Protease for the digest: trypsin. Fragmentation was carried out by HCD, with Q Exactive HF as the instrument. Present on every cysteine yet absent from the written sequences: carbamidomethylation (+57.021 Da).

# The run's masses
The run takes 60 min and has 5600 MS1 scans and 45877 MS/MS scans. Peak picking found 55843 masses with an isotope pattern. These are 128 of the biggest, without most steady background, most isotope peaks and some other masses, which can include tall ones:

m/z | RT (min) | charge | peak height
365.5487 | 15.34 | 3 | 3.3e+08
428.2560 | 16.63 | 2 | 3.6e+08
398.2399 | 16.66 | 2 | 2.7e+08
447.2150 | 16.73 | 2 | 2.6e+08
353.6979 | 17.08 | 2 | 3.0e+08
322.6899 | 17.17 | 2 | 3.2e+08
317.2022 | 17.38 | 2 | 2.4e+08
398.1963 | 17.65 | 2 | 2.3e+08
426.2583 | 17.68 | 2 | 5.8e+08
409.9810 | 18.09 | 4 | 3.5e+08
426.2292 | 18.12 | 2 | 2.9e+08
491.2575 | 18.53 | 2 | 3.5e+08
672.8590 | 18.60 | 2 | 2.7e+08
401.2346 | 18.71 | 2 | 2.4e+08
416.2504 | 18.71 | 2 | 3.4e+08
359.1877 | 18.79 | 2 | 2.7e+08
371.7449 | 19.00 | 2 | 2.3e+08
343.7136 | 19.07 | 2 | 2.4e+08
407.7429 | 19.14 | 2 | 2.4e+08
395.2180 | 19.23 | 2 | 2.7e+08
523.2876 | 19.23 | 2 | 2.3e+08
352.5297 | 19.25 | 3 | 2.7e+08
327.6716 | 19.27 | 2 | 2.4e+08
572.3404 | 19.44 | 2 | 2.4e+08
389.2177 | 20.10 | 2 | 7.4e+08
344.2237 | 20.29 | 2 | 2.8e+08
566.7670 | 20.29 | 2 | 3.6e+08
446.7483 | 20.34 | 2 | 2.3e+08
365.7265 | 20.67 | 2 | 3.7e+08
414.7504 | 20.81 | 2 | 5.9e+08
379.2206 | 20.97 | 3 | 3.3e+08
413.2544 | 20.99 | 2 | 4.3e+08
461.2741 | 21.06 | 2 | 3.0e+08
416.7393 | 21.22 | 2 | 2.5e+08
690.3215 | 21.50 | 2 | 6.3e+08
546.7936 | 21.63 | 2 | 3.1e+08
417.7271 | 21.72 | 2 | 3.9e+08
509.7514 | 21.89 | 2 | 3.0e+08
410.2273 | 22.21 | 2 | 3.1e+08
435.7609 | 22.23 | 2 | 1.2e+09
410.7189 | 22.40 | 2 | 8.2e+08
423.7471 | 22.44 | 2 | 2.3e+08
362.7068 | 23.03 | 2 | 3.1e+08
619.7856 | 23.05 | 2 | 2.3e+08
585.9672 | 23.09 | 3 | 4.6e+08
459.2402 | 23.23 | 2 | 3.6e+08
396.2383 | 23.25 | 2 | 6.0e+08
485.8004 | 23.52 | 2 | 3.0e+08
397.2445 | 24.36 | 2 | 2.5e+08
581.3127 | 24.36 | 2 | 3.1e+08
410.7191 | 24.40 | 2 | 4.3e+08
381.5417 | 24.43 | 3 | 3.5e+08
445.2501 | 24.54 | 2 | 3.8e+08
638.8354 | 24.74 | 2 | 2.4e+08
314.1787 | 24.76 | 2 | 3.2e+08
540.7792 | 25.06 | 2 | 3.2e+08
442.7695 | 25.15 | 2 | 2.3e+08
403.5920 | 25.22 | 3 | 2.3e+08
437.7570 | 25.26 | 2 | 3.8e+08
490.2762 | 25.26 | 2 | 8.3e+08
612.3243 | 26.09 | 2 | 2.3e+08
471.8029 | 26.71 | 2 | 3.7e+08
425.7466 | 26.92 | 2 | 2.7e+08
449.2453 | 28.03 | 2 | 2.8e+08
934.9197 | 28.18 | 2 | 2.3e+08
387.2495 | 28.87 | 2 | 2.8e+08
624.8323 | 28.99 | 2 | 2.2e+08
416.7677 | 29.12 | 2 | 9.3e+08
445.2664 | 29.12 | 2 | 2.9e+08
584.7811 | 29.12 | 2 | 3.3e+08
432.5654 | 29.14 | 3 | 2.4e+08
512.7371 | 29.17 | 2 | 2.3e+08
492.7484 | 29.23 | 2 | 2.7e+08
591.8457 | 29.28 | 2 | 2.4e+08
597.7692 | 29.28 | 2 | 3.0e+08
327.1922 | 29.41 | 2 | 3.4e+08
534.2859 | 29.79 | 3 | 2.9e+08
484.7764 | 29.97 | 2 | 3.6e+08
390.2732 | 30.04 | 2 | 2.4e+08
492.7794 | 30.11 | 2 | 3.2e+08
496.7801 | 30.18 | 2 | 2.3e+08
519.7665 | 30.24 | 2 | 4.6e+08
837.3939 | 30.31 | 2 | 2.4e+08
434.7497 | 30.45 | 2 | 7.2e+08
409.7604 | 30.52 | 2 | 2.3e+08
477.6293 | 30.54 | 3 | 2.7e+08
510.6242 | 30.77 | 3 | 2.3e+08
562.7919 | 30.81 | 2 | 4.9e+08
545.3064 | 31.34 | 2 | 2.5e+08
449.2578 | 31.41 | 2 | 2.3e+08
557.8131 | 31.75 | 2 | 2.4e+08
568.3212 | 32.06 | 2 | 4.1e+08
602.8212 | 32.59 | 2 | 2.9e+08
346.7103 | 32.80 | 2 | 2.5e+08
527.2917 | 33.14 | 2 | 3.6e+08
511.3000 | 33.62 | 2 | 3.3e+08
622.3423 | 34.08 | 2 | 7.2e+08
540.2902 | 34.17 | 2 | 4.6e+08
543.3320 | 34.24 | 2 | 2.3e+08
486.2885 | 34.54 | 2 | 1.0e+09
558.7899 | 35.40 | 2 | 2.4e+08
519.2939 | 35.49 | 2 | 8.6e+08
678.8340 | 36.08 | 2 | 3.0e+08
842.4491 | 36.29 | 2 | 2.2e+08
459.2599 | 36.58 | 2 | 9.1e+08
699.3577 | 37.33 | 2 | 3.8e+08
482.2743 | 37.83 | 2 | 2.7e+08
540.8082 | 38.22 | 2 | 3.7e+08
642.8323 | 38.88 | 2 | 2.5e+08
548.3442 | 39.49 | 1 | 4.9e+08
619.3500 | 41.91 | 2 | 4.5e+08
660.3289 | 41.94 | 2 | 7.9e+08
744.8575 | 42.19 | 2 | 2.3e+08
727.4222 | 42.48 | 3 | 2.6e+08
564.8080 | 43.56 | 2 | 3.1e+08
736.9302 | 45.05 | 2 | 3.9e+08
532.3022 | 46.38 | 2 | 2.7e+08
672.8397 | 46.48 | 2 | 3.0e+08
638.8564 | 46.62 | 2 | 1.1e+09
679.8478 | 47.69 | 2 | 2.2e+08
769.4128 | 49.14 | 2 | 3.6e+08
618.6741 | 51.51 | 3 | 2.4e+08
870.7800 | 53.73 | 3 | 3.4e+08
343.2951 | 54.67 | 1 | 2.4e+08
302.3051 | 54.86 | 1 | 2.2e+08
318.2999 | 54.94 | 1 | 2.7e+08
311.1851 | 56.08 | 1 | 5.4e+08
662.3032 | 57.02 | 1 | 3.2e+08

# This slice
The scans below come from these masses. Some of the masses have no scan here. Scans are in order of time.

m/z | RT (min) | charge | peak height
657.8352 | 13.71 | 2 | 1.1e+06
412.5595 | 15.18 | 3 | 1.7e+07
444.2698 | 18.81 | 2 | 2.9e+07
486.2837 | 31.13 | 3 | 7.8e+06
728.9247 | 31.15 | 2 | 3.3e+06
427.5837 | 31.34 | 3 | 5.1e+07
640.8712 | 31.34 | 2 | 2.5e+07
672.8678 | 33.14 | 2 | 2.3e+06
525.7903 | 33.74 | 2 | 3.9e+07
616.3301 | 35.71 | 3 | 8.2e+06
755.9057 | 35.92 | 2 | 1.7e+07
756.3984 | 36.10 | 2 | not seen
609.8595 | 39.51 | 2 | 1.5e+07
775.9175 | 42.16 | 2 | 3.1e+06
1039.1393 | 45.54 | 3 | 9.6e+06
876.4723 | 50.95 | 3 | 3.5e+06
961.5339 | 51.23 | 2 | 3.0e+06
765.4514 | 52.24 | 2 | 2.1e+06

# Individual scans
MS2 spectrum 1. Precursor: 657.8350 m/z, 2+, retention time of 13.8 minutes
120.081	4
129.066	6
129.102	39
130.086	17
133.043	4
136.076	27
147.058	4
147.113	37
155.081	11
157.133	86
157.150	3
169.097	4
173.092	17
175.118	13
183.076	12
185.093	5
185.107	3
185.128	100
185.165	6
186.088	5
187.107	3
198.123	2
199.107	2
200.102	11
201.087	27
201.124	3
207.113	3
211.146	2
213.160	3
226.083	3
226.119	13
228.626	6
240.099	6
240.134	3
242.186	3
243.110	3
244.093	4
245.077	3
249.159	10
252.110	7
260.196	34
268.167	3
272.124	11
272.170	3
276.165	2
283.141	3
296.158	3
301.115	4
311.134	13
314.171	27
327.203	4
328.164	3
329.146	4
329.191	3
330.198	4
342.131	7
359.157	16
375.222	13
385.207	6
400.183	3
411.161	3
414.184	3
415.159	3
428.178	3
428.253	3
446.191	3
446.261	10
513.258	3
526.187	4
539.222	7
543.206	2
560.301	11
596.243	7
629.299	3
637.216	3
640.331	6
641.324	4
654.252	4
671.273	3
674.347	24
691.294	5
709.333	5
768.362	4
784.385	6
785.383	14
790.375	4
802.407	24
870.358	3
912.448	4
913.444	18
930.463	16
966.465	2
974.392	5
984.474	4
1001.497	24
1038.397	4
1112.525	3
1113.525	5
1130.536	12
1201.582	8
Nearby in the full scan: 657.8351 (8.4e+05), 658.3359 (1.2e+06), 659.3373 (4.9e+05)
Marked peaks: 147.113 y1, 260.196 y2, 375.222 y3, 446.261 y4, 560.301 y5, 674.347 y6, 802.407 y7, 930.463 y8, 1001.497 y9, 1130.536 y10, 1201.582 y11, 185.128 b2, 314.171 b3, 385.207 b4, 641.324 b6, 129.102 y1-H2O, 130.086 y1-NH3, 242.186 y2-H2O, 428.253 y4-H2O, 785.383 y7-NH3, 912.448 y8-H2O, 913.444 y8-NH3, 984.474 y9-NH3, 1112.525 y10-H2O, 1113.525 y10-NH3, 296.158 b3-H2O, 157.133 a2, 173.092 int(AE-CO), 183.076 int(AE-H2O), 186.088 int(NA), 200.102 int(AQ), 201.087 int(AE), 243.110 int(QN), 272.124 int(AEA), 301.115 int(NAD), 311.134 int(EAQ-H2O), 329.146 int(EAQ), 400.183 int(AEAQ), 415.159 int(NNAD)
Match: LAEAQQNNADLK (confident)

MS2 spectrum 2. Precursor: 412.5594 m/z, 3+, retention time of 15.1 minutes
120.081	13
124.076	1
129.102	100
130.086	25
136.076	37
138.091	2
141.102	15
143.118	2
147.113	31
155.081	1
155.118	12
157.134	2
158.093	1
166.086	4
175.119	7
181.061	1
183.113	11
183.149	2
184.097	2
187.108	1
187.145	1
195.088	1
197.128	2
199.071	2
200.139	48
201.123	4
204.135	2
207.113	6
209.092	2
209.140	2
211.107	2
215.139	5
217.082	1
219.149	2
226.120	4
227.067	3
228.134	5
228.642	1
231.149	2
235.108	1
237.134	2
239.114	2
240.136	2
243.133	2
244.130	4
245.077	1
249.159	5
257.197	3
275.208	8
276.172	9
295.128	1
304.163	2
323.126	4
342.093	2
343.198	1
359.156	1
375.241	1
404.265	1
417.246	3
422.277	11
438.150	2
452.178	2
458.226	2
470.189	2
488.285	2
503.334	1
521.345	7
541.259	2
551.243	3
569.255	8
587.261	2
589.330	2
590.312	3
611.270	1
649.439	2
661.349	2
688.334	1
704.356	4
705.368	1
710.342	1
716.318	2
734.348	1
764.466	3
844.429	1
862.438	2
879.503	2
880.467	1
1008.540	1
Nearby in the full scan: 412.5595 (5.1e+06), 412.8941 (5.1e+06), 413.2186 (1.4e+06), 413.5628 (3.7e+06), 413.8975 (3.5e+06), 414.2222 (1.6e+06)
Marked peaks: 147.113 y1, 275.208 y2, 422.277 y3, 521.345 y4, 649.439 y5, 764.466 y6, 1008.540 y8, 228.134 b2, 129.102 y1-H2O, 130.086 y1-NH3, 257.197 y2-H2O, 404.265 y3-H2O, 503.334 y4-H2O, 211.107 b2-NH3, 200.139 a2, 343.198 int(DKV), 359.156 int(DDK), 375.241 int(KVF), 458.226 int(DDKV), 120.081 imm(F)
Match: NIEDDKVFKK (confident)

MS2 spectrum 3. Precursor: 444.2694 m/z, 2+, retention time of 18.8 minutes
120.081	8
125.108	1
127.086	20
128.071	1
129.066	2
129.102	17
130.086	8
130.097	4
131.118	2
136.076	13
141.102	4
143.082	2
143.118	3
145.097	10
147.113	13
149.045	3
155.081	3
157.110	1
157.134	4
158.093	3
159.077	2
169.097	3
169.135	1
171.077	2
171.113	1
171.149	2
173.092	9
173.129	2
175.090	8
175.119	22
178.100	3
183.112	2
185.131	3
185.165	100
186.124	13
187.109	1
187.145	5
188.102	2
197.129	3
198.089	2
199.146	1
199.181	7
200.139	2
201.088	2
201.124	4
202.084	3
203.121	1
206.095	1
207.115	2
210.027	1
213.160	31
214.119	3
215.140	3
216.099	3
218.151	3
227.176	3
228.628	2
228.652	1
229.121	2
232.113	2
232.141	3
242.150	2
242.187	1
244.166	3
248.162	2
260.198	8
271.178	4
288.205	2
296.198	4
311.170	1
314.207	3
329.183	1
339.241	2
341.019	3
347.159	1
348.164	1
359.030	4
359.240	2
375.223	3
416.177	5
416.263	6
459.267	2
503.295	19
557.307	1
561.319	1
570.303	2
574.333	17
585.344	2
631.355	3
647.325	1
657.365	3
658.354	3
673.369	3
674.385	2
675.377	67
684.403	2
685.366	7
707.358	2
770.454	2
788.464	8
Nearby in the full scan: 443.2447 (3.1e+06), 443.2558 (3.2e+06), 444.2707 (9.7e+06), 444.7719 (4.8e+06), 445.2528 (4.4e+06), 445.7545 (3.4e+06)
Marked peaks: 175.119 y1, 288.205 y2, 359.240 y3, 416.263 y4, 503.295 y5, 574.333 y6, 675.377 y7, 788.464 y8, 213.160 b2, 314.207 b3, 157.110 y1-H2O, 158.093 y1-NH3, 271.178 y2-NH3, 557.307 y6-NH3, 657.365 y7-H2O, 658.354 y7-NH3, 329.183 y7-H2O^2, 770.454 y8-H2O, 296.198 b3-H2O, 185.165 a2, 129.066 int(GA), 145.097 int(TA-CO), 155.081 int(TA-H2O), 159.077 int(AS), 173.092 int(TA), 187.145 int(LT-CO), 197.129 int(LT-H2O), 198.089 int(ASG-H2O), 215.140 int(LT), 216.099 int(ASG), 242.150 int(GAL)
Match: VLTASGALR (confident)

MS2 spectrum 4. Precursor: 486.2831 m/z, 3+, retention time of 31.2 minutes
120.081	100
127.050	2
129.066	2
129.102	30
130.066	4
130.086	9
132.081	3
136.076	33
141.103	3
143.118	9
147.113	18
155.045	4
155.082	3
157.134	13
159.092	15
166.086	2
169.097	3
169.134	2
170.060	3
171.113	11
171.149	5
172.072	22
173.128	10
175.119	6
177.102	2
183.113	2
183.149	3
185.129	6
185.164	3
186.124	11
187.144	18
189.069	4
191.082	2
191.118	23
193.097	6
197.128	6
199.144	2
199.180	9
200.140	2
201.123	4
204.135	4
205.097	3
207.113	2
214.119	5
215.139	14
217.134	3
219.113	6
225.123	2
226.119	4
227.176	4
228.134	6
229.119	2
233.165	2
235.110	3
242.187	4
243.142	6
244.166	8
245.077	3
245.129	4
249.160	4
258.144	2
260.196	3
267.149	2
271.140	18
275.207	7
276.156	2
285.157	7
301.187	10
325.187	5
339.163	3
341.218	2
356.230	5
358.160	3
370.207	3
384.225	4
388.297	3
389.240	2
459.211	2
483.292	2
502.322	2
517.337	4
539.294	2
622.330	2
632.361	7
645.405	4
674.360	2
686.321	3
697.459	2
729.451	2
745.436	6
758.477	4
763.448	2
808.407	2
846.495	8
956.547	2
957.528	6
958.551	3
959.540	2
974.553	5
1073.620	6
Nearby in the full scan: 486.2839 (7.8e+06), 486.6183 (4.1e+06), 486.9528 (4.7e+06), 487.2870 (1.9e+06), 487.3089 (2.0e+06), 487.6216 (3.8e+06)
Marked peaks: 147.113 y1, 275.207 y2, 517.337 y4, 632.361 y5, 846.495 y7, 974.553 y8, 1073.620 y9, 171.113 b2, 285.157 b3, 384.225 b4, 483.292 b5, 129.102 y1-H2O, 130.086 y1-NH3, 956.547 y8-H2O, 957.528 y8-NH3, 143.118 a2, 356.230 a4
Match: IGNVVQTLDELKK (confident)

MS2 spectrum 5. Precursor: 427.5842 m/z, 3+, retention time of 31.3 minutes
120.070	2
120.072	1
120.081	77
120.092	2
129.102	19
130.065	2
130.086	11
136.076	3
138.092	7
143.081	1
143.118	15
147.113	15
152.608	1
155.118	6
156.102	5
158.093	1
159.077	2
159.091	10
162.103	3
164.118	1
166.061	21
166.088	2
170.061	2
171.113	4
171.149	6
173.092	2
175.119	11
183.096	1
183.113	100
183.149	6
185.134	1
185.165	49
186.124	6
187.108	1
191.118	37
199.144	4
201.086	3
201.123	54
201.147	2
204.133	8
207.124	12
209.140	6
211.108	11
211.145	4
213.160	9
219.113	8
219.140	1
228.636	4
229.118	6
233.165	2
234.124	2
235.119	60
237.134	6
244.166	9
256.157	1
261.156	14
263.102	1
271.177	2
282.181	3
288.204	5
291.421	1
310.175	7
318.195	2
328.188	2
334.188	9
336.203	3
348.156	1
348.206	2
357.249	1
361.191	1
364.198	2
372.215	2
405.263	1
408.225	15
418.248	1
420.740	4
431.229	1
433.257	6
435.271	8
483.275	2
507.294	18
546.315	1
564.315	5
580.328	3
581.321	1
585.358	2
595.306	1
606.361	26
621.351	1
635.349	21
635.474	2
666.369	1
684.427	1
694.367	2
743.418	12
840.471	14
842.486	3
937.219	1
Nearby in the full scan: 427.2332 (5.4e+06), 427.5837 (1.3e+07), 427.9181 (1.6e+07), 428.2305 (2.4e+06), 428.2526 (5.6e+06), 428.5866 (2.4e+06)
Marked peaks: 147.113 y1, 204.133 y2, 261.156 y3, 408.225 y4, 507.294 y5, 606.361 y6, 743.418 y7, 372.215 y7^2, 840.471 y8, 420.740 y8^2, 229.118 b2, 328.188 b3, 129.102 y1-H2O, 130.086 y1-NH3, 186.124 y2-H2O, 187.108 y2-NH3, 211.108 b2-H2O, 310.175 b3-H2O, 201.123 a2, 334.188 int(PHV), 336.203 int(HVV), 348.206 int(IPH), 433.257 int(PHVV), 483.275 int(HVVF), 580.328 int(PHVVF), 120.081 imm(F)
Match: EVVIPHVVFGGK (confident)

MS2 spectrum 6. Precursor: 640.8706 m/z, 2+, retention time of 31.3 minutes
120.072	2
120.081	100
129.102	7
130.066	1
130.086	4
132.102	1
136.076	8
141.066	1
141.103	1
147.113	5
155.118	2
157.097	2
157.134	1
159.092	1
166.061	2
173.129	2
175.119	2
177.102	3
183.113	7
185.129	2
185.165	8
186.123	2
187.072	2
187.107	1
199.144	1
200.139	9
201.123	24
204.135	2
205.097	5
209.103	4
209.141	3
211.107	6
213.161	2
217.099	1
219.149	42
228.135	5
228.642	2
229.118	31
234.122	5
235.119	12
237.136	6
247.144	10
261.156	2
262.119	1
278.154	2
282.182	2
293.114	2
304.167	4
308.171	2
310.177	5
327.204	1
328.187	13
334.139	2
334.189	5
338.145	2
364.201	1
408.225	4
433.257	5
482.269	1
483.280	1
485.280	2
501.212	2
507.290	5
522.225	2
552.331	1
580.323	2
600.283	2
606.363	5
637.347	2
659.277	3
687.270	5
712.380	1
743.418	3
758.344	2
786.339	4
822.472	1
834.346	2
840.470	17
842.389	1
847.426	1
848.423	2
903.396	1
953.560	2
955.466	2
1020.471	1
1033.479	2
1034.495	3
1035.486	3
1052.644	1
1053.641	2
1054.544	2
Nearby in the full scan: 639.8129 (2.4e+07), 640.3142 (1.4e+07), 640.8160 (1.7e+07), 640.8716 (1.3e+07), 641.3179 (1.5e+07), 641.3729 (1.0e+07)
The same neutral mass as scan 5, at another charge and at about the same time. Shared peaks include that scan's y1, y2, y3, y4, y5, y6, y7 and y8.
Marked peaks: 147.113 y1, 204.135 y2, 261.156 y3, 408.225 y4, 507.290 y5, 606.363 y6, 743.418 y7, 840.470 y8, 953.560 y9, 1052.644 y10, 229.118 b2, 328.187 b3, 129.102 y1-H2O, 130.086 y1-NH3, 186.123 y2-H2O, 187.107 y2-NH3, 211.107 b2-H2O, 310.177 b3-H2O, 201.123 a2, 177.102 int(FG-CO), 185.165 int(VI-CO), 199.144 int(VV), 205.097 int(FG), 209.141 int(HV-CO), 213.161 int(VI), 219.149 int(VF-CO), 235.119 int(PH), 237.136 int(HV), 247.144 int(VF), 262.119 int(FGG), 304.167 int(VFG), 334.189 int(PHV), 433.257 int(PHVV), 580.323 int(PHVVF), 637.347 int(PHVVFG), 120.081 imm(F), 1053.641 y10+i
Match: EVVIPHVVFGGK (confident)

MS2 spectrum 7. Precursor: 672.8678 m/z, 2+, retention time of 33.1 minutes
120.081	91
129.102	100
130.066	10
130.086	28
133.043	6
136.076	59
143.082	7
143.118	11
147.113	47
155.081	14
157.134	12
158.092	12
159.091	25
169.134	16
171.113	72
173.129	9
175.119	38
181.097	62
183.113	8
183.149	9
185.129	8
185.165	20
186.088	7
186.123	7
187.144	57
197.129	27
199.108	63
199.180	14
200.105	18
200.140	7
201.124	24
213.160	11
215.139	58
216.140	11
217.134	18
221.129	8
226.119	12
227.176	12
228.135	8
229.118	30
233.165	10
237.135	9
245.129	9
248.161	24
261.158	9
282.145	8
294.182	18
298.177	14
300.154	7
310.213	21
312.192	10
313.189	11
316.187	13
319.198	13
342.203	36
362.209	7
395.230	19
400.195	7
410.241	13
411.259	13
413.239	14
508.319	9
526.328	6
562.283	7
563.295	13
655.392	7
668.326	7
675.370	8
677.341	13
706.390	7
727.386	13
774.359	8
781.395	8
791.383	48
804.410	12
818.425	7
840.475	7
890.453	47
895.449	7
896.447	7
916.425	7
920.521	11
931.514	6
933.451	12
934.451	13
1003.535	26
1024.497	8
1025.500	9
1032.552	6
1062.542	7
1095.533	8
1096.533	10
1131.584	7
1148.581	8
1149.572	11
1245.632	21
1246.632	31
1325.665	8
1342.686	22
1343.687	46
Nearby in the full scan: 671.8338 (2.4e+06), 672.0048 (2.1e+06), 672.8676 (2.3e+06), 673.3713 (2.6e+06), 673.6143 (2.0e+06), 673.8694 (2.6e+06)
Marked peaks: 175.119 y1, 563.295 y5, 677.341 y6, 791.383 y7, 890.453 y8, 1003.535 y9, 229.118 b2, 342.203 b3, 158.092 y1-NH3, 774.359 y7-NH3, 201.124 a2
Match: LDILVNNSGMIR (confident)

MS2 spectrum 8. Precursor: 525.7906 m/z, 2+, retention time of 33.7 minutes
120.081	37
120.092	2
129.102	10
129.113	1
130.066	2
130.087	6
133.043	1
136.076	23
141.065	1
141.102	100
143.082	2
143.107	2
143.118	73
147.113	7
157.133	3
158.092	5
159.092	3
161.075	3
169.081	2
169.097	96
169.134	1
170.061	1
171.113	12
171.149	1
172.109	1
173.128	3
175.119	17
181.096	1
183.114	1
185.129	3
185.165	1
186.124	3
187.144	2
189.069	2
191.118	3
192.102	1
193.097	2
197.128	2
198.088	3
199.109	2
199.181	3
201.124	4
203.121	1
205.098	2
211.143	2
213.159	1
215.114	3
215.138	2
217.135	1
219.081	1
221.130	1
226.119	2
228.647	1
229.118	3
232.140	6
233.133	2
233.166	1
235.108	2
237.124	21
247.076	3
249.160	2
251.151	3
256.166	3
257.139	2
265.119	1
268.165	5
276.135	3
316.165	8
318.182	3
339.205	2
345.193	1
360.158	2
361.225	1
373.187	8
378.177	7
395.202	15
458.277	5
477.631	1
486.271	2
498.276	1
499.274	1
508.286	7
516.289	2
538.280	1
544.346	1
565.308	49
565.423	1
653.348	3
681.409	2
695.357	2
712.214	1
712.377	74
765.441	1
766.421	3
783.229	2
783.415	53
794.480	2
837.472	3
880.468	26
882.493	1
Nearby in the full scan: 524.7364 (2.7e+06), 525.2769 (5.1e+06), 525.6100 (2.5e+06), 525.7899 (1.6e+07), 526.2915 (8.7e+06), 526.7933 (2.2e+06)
Marked peaks: 175.119 y1, 232.140 y2, 395.202 y3, 508.286 y4, 565.308 y5, 712.377 y6, 783.415 y7, 880.468 y8, 171.113 b2, 268.165 b3, 339.205 b4, 486.271 b5, 158.092 y1-NH3, 215.114 y2-NH3, 378.177 y3-NH3, 695.357 y6-NH3, 143.118 a2, 458.277 a5, 141.102 int(PA-CO), 169.097 int(PA), 205.098 int(FG), 211.143 int(LP), 276.135 int(AFG), 316.165 int(PAF), 318.182 int(FGI), 373.187 int(PAFG), 120.081 imm(F), 129.113 imm(R), 136.076 imm(Y)
Match: GLPAFGIYGR (confident)

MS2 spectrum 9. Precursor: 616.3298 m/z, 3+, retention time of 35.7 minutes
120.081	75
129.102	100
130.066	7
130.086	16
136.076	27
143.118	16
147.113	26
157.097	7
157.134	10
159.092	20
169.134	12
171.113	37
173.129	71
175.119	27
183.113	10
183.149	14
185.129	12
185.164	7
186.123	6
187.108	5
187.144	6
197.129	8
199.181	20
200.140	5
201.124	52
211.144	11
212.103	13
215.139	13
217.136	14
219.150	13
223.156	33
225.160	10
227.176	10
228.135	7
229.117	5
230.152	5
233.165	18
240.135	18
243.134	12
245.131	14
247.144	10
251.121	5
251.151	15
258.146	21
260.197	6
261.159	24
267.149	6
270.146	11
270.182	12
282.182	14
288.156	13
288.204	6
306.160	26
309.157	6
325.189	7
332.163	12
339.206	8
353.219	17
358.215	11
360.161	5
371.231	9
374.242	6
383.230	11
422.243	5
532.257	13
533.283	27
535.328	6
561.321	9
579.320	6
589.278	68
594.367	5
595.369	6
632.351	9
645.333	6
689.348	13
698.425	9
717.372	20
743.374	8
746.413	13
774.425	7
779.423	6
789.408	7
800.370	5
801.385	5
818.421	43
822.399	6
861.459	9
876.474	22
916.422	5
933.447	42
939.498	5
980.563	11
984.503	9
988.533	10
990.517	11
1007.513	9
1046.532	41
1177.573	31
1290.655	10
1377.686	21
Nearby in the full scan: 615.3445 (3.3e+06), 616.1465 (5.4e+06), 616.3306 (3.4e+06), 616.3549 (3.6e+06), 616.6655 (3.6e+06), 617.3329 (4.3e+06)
Marked peaks: 175.119 y1, 306.160 y2, 532.257 y4, 589.278 y5, 717.372 y6, 818.421 y7, 933.447 y8, 1046.532 y9, 1177.573 y10, 1290.655 y11, 1377.686 y12, 689.348 y12^2, 789.408 y14^2, 171.113 b2, 270.182 b3, 371.231 b4, 916.422 y8-NH3, 353.219 b4-H2O, 143.118 a2, 240.135 int(GVT-H2O), 258.146 int(GVT), 270.146 int(TVS-H2O), 288.156 int(TVS), 332.163 int(SLM), 358.215 int(LML), 360.161 int(MLD)
Match: LGVTVSLMLDTKGPEMR (confident)

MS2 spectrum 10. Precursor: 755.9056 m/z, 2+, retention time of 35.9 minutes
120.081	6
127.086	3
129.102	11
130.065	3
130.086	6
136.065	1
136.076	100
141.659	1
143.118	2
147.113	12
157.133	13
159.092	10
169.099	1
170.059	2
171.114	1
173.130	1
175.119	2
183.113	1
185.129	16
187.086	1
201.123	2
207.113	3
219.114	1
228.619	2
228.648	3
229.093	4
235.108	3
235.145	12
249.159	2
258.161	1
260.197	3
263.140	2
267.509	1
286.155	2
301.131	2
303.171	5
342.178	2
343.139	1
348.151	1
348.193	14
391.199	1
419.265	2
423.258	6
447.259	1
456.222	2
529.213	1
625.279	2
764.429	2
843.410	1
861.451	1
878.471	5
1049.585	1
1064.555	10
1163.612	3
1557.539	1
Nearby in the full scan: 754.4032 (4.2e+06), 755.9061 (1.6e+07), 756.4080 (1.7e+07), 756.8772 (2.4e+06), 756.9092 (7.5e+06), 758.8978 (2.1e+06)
Marked peaks: 147.113 y1, 260.197 y2, 423.258 y3, 764.429 y6, 878.471 y7, 1064.555 y8, 1163.612 y9, 185.129 b2, 348.193 b3, 447.259 b4, 129.102 y1-H2O, 130.086 y1-NH3, 861.451 y7-NH3, 843.410 b7-H2O, 157.133 a2, 419.265 a4, 207.113 int(AY-CO), 229.093 int(NN), 235.108 int(AY), 235.145 int(YV-CO), 258.161 int(VW-CO), 263.140 int(YV), 286.155 int(VW), 301.131 int(WN), 342.178 int(NNI), 391.199 int(NIY), 456.222 int(NNNI), 529.213 int(WNNN), 136.076 imm(Y), 159.092 imm(W)
Match: LAYVWNNNIYIK (confident)

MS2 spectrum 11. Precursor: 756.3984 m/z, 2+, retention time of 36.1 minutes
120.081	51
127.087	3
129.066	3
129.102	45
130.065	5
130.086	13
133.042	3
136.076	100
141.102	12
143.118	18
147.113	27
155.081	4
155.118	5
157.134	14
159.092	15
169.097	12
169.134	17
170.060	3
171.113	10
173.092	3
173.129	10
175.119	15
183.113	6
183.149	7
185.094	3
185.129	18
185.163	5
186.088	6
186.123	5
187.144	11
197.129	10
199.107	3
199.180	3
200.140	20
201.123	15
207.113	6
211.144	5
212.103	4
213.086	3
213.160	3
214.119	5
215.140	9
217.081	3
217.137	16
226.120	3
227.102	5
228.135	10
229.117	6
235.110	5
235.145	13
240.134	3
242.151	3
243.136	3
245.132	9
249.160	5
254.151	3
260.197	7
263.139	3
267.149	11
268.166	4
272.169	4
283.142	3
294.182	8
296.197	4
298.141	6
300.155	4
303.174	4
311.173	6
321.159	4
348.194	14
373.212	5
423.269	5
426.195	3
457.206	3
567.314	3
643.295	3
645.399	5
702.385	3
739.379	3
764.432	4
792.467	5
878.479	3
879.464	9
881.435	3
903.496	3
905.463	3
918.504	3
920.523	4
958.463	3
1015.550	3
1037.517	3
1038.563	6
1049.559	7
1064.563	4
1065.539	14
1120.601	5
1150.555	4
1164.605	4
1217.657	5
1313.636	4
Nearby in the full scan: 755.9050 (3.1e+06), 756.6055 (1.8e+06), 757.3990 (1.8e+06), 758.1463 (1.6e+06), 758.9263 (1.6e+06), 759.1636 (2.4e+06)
Relative to scan 10, this peptide measures about 0.99 Da heavier. Shared peaks include that scan's b2, b3, y1, y2 and y6. Moved by the same mass: scan 10's y7 to 879.464, y8 to 1065.539, y9 to 1164.605.
Marked peaks: 147.113 y1, 260.197 y2, 764.432 y6, 879.464 y7, 1065.539 y8, 1164.605 y9, 185.129 b2, 348.194 b3, 129.102 y1-H2O, 130.086 y1-NH3, 157.134 a2, 457.206 int(N[+0.9840]NNI), 136.076 imm(Y), 159.092 imm(W)
Match: LAYVWN[+0.9840]NNIYIK (fairly confident)

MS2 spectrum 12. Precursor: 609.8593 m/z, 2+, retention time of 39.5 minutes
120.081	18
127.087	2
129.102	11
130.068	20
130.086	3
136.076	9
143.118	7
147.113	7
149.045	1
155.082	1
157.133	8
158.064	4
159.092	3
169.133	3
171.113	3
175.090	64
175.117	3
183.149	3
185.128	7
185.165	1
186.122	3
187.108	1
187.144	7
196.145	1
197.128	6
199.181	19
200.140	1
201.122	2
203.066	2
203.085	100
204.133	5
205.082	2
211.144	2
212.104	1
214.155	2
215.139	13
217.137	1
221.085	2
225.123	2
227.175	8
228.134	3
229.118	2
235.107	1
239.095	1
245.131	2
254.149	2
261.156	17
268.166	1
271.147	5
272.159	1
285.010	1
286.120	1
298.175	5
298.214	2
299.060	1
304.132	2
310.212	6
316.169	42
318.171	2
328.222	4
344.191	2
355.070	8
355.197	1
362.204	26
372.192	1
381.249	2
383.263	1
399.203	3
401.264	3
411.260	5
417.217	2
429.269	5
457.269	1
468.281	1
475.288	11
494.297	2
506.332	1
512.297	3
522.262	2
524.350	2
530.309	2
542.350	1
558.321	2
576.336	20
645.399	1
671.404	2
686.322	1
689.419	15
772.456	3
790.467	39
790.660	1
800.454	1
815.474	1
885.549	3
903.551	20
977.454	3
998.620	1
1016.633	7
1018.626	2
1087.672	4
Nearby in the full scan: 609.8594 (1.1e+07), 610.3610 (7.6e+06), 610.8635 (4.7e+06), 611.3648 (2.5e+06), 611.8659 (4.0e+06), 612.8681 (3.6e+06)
Marked peaks: 147.113 y1, 204.133 y2, 261.156 y3, 362.204 y4, 475.288 y5, 576.336 y6, 689.419 y7, 790.467 y8, 903.551 y9, 1016.633 y10, 1087.672 y11, 203.085 b2, 316.169 b3, 129.102 y1-H2O, 130.086 y1-NH3, 186.122 y2-H2O, 187.108 y2-NH3, 344.191 y4-H2O, 558.321 y6-H2O, 671.404 y7-H2O, 772.456 y8-H2O, 885.549 y9-H2O, 998.620 y10-H2O, 175.090 a2, 157.133 int(AL-CO), 185.128 int(AL), 187.144 int(LT-CO), 197.128 int(LT-H2O), 199.181 int(LL-CO), 215.139 int(LT), 227.175 int(LL), 254.149 int(LTG-H2O), 272.159 int(LTG), 298.214 int(ALL), 310.212 int(LLT-H2O), 328.222 int(LLT), 429.269 int(LTLT)
Match: MALLTLTLTGGK (confident)

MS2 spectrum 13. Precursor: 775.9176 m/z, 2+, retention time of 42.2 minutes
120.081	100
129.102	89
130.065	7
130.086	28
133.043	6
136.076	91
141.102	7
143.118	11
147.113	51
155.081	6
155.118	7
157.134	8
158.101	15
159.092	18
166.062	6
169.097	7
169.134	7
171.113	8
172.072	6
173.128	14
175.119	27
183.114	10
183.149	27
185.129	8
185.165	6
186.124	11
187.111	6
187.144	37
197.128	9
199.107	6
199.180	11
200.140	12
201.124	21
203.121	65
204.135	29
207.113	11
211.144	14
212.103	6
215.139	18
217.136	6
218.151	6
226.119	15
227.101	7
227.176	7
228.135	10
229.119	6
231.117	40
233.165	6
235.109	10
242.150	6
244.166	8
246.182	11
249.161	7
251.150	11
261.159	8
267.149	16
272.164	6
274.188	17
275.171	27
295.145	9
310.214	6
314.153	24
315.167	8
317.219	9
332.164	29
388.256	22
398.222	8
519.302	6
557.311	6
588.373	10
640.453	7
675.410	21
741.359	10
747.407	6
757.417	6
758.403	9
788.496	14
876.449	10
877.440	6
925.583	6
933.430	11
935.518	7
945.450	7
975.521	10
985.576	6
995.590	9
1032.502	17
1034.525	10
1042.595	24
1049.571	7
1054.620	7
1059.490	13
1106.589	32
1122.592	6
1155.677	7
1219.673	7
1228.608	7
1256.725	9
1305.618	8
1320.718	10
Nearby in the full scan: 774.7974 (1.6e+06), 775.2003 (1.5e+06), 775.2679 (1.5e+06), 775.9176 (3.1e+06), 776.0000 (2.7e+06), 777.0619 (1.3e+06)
Marked peaks: 147.113 y1, 204.135 y2, 275.171 y3, 388.256 y4, 588.373 y6, 675.410 y7, 788.496 y8, 935.518 y9, 1049.571 y10, 1106.589 y11, 1219.673 y12, 1320.718 y13, 231.117 b2, 332.164 b3, 129.102 y1-H2O, 130.086 y1-NH3, 186.124 y2-H2O, 187.111 y2-NH3, 1042.595 y11-CH4SO, 1155.677 y12-CH4SO, 1256.725 y13-CH4SO, 314.153 b3-H2O, 945.450 b9-H2O, 203.121 a2, 242.150 int(LAG)
Match: MVTLGNM[+15.9949]LSSLLAGK (confident)

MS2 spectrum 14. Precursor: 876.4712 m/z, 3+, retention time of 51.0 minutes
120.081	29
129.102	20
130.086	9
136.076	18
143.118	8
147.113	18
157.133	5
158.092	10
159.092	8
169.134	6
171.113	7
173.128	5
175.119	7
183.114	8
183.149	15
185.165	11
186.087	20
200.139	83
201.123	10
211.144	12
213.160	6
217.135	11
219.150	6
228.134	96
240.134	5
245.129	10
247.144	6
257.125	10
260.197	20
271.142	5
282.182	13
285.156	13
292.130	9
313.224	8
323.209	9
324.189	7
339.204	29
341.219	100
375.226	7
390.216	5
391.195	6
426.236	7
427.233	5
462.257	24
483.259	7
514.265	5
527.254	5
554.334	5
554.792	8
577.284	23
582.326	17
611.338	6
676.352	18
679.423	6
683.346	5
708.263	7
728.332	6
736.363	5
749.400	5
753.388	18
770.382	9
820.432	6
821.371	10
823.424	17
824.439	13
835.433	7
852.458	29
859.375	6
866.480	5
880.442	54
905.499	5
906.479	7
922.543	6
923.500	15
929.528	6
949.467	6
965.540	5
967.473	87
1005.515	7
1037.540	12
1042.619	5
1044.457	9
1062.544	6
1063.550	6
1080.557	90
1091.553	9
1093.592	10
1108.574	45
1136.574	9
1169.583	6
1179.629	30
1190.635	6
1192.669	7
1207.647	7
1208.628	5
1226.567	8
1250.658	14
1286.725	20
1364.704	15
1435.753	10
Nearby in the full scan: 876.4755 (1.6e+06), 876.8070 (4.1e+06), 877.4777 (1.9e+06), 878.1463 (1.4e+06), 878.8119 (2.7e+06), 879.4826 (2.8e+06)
Marked peaks: 147.113 y1, 260.197 y2, 375.226 y3, 462.257 y4, 577.284 y5, 676.352 y6, 823.424 y7, 880.442 y8, 967.473 y9, 1080.557 y10, 1179.629 y11, 1250.658 y12, 1364.704 y13, 1435.753 y14, 228.134 b2, 341.219 b3, 922.543 b9, 1093.592 b11, 1192.669 b12, 129.102 y1-H2O, 130.086 y1-NH3, 949.467 y9-H2O, 1062.544 y10-H2O, 323.209 b3-H2O, 324.189 b3-NH3, 200.139 a2, 313.224 a3, 143.118 int(VA-CO), 158.092 int(AN-CO), 171.113 int(VA), 173.128 int(IS-CO), 183.114 int(IS-H2O), 183.149 int(LP-CO), 185.165 int(VI-CO), 186.087 int(AN), 201.123 int(IS), 211.144 int(LP), 213.160 int(VI), 219.150 int(FV-CO), 247.144 int(FV), 257.125 int(ANA), 271.142 int(VGN), 285.156 int(NVA), 292.130 int(SGF), 339.204 int(PLQ), 391.195 int(SGFV), 426.236 int(PLQS), 483.259 int(PLQSG), 582.326 int(PLQSGV), 120.081 imm(F), 1063.550 y10-H2O+i
Match: NLLPLQSGVGNVANAVISGFVDSDLK (confident)

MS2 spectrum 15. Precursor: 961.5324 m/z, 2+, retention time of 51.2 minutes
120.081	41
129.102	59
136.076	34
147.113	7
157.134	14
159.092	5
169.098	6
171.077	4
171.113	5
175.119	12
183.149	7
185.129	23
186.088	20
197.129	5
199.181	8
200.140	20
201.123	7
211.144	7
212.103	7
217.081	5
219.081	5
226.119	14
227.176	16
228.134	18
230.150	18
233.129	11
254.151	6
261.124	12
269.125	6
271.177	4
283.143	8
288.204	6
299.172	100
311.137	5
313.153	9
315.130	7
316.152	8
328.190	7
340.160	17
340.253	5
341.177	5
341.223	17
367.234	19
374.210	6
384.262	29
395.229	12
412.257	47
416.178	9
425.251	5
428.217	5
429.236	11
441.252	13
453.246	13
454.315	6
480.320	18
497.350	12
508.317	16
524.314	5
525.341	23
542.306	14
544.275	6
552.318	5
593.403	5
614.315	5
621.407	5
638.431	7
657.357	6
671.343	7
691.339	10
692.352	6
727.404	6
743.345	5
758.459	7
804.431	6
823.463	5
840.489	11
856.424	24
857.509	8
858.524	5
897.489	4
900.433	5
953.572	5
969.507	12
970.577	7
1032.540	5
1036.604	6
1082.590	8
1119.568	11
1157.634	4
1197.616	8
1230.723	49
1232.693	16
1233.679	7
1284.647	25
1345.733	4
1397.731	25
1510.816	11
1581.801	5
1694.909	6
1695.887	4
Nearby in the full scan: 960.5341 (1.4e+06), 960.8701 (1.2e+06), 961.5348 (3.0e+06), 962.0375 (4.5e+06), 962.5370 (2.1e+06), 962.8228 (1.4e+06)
Marked peaks: 313.153 y2, 441.252 y3, 542.306 y4, 671.343 y5, 856.424 y7, 1197.616 y10, 1284.647 y11, 1397.731 y12, 1510.816 y13, 185.129 b2, 299.172 b3, 412.257 b4, 525.341 b5, 638.431 b6, 395.229 b4-NH3, 508.317 b5-NH3, 621.407 b6-NH3, 157.134 a2, 271.177 a3, 384.262 a4, 315.130 int(GQE), 416.178 int(GQET), 429.236 int(SEIV), 120.081 imm(F)
Match: LANLLLSEIVGQETKFF (leaning) or LANLLLSEVIGQETKFF (doubtful)
These differ by one swap of neighbours.

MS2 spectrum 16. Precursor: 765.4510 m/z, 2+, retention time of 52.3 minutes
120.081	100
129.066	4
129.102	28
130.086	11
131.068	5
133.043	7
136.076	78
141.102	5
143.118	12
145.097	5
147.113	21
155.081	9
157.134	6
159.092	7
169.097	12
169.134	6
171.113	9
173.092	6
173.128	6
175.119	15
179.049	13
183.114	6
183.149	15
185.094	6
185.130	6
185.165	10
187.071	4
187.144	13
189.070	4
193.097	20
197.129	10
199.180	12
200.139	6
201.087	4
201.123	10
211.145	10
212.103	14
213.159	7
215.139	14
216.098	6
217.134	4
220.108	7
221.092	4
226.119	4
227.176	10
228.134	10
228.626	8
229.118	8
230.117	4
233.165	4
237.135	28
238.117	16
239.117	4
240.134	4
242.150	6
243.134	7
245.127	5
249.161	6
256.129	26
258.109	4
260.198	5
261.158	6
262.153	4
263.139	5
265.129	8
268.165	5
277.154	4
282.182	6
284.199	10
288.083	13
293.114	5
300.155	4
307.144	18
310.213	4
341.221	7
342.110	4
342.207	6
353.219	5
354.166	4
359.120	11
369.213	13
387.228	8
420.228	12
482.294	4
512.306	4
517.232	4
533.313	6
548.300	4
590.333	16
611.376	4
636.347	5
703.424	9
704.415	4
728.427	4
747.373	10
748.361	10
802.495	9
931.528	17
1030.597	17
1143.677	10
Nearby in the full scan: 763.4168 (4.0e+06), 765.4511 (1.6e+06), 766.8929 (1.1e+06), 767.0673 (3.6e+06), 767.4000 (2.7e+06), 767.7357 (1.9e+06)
Marked peaks: 147.113 y1, 307.144 y2, 420.228 y3, 533.313 y4, 590.333 y5, 703.424 y6, 802.495 y7, 931.528 y8, 1030.597 y9, 1143.677 y10, 173.092 b2, 387.228 b4, 728.427 b7, 129.102 y1-H2O, 130.086 y1-NH3, 155.081 b2-H2O, 256.129 b3-H2O, 369.213 b4-H2O, 482.294 b5-H2O, 145.097 a2, 284.199 int(LGL), 133.043 imm(C(cam))
Match: ATTLLVEVLGLLCK (confident)

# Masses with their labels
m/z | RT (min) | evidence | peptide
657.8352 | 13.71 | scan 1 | LAEAQQNNADLK
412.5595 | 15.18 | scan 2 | NIEDDKVFKK
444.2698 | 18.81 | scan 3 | VLTASGALR
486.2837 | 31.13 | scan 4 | IGNVVQTLDELKK
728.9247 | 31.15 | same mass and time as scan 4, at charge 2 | IGNVVQTLDELKK
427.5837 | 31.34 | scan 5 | EVVIPHVVFGGK
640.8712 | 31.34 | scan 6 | EVVIPHVVFGGK
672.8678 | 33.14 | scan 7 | LDILVNNSGMIR
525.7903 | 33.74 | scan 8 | GLPAFGIYGR
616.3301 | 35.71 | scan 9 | LGVTVSLMLDTKGPEMR
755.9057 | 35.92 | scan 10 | LAYVWNNNIYIK
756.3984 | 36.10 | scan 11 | LAYVWN[+0.9840]NNIYIK
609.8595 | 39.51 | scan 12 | MALLTLTLTGGK
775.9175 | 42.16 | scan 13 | MVTLGNM[+15.9949]LSSLLAGK
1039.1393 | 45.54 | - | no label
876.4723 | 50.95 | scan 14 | NLLPLQSGVGNVANAVISGFVDSDLK
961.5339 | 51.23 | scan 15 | LANLLLSEIVGQETKFF (uncertain)
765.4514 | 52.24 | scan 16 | ATTLLVEVLGLLCK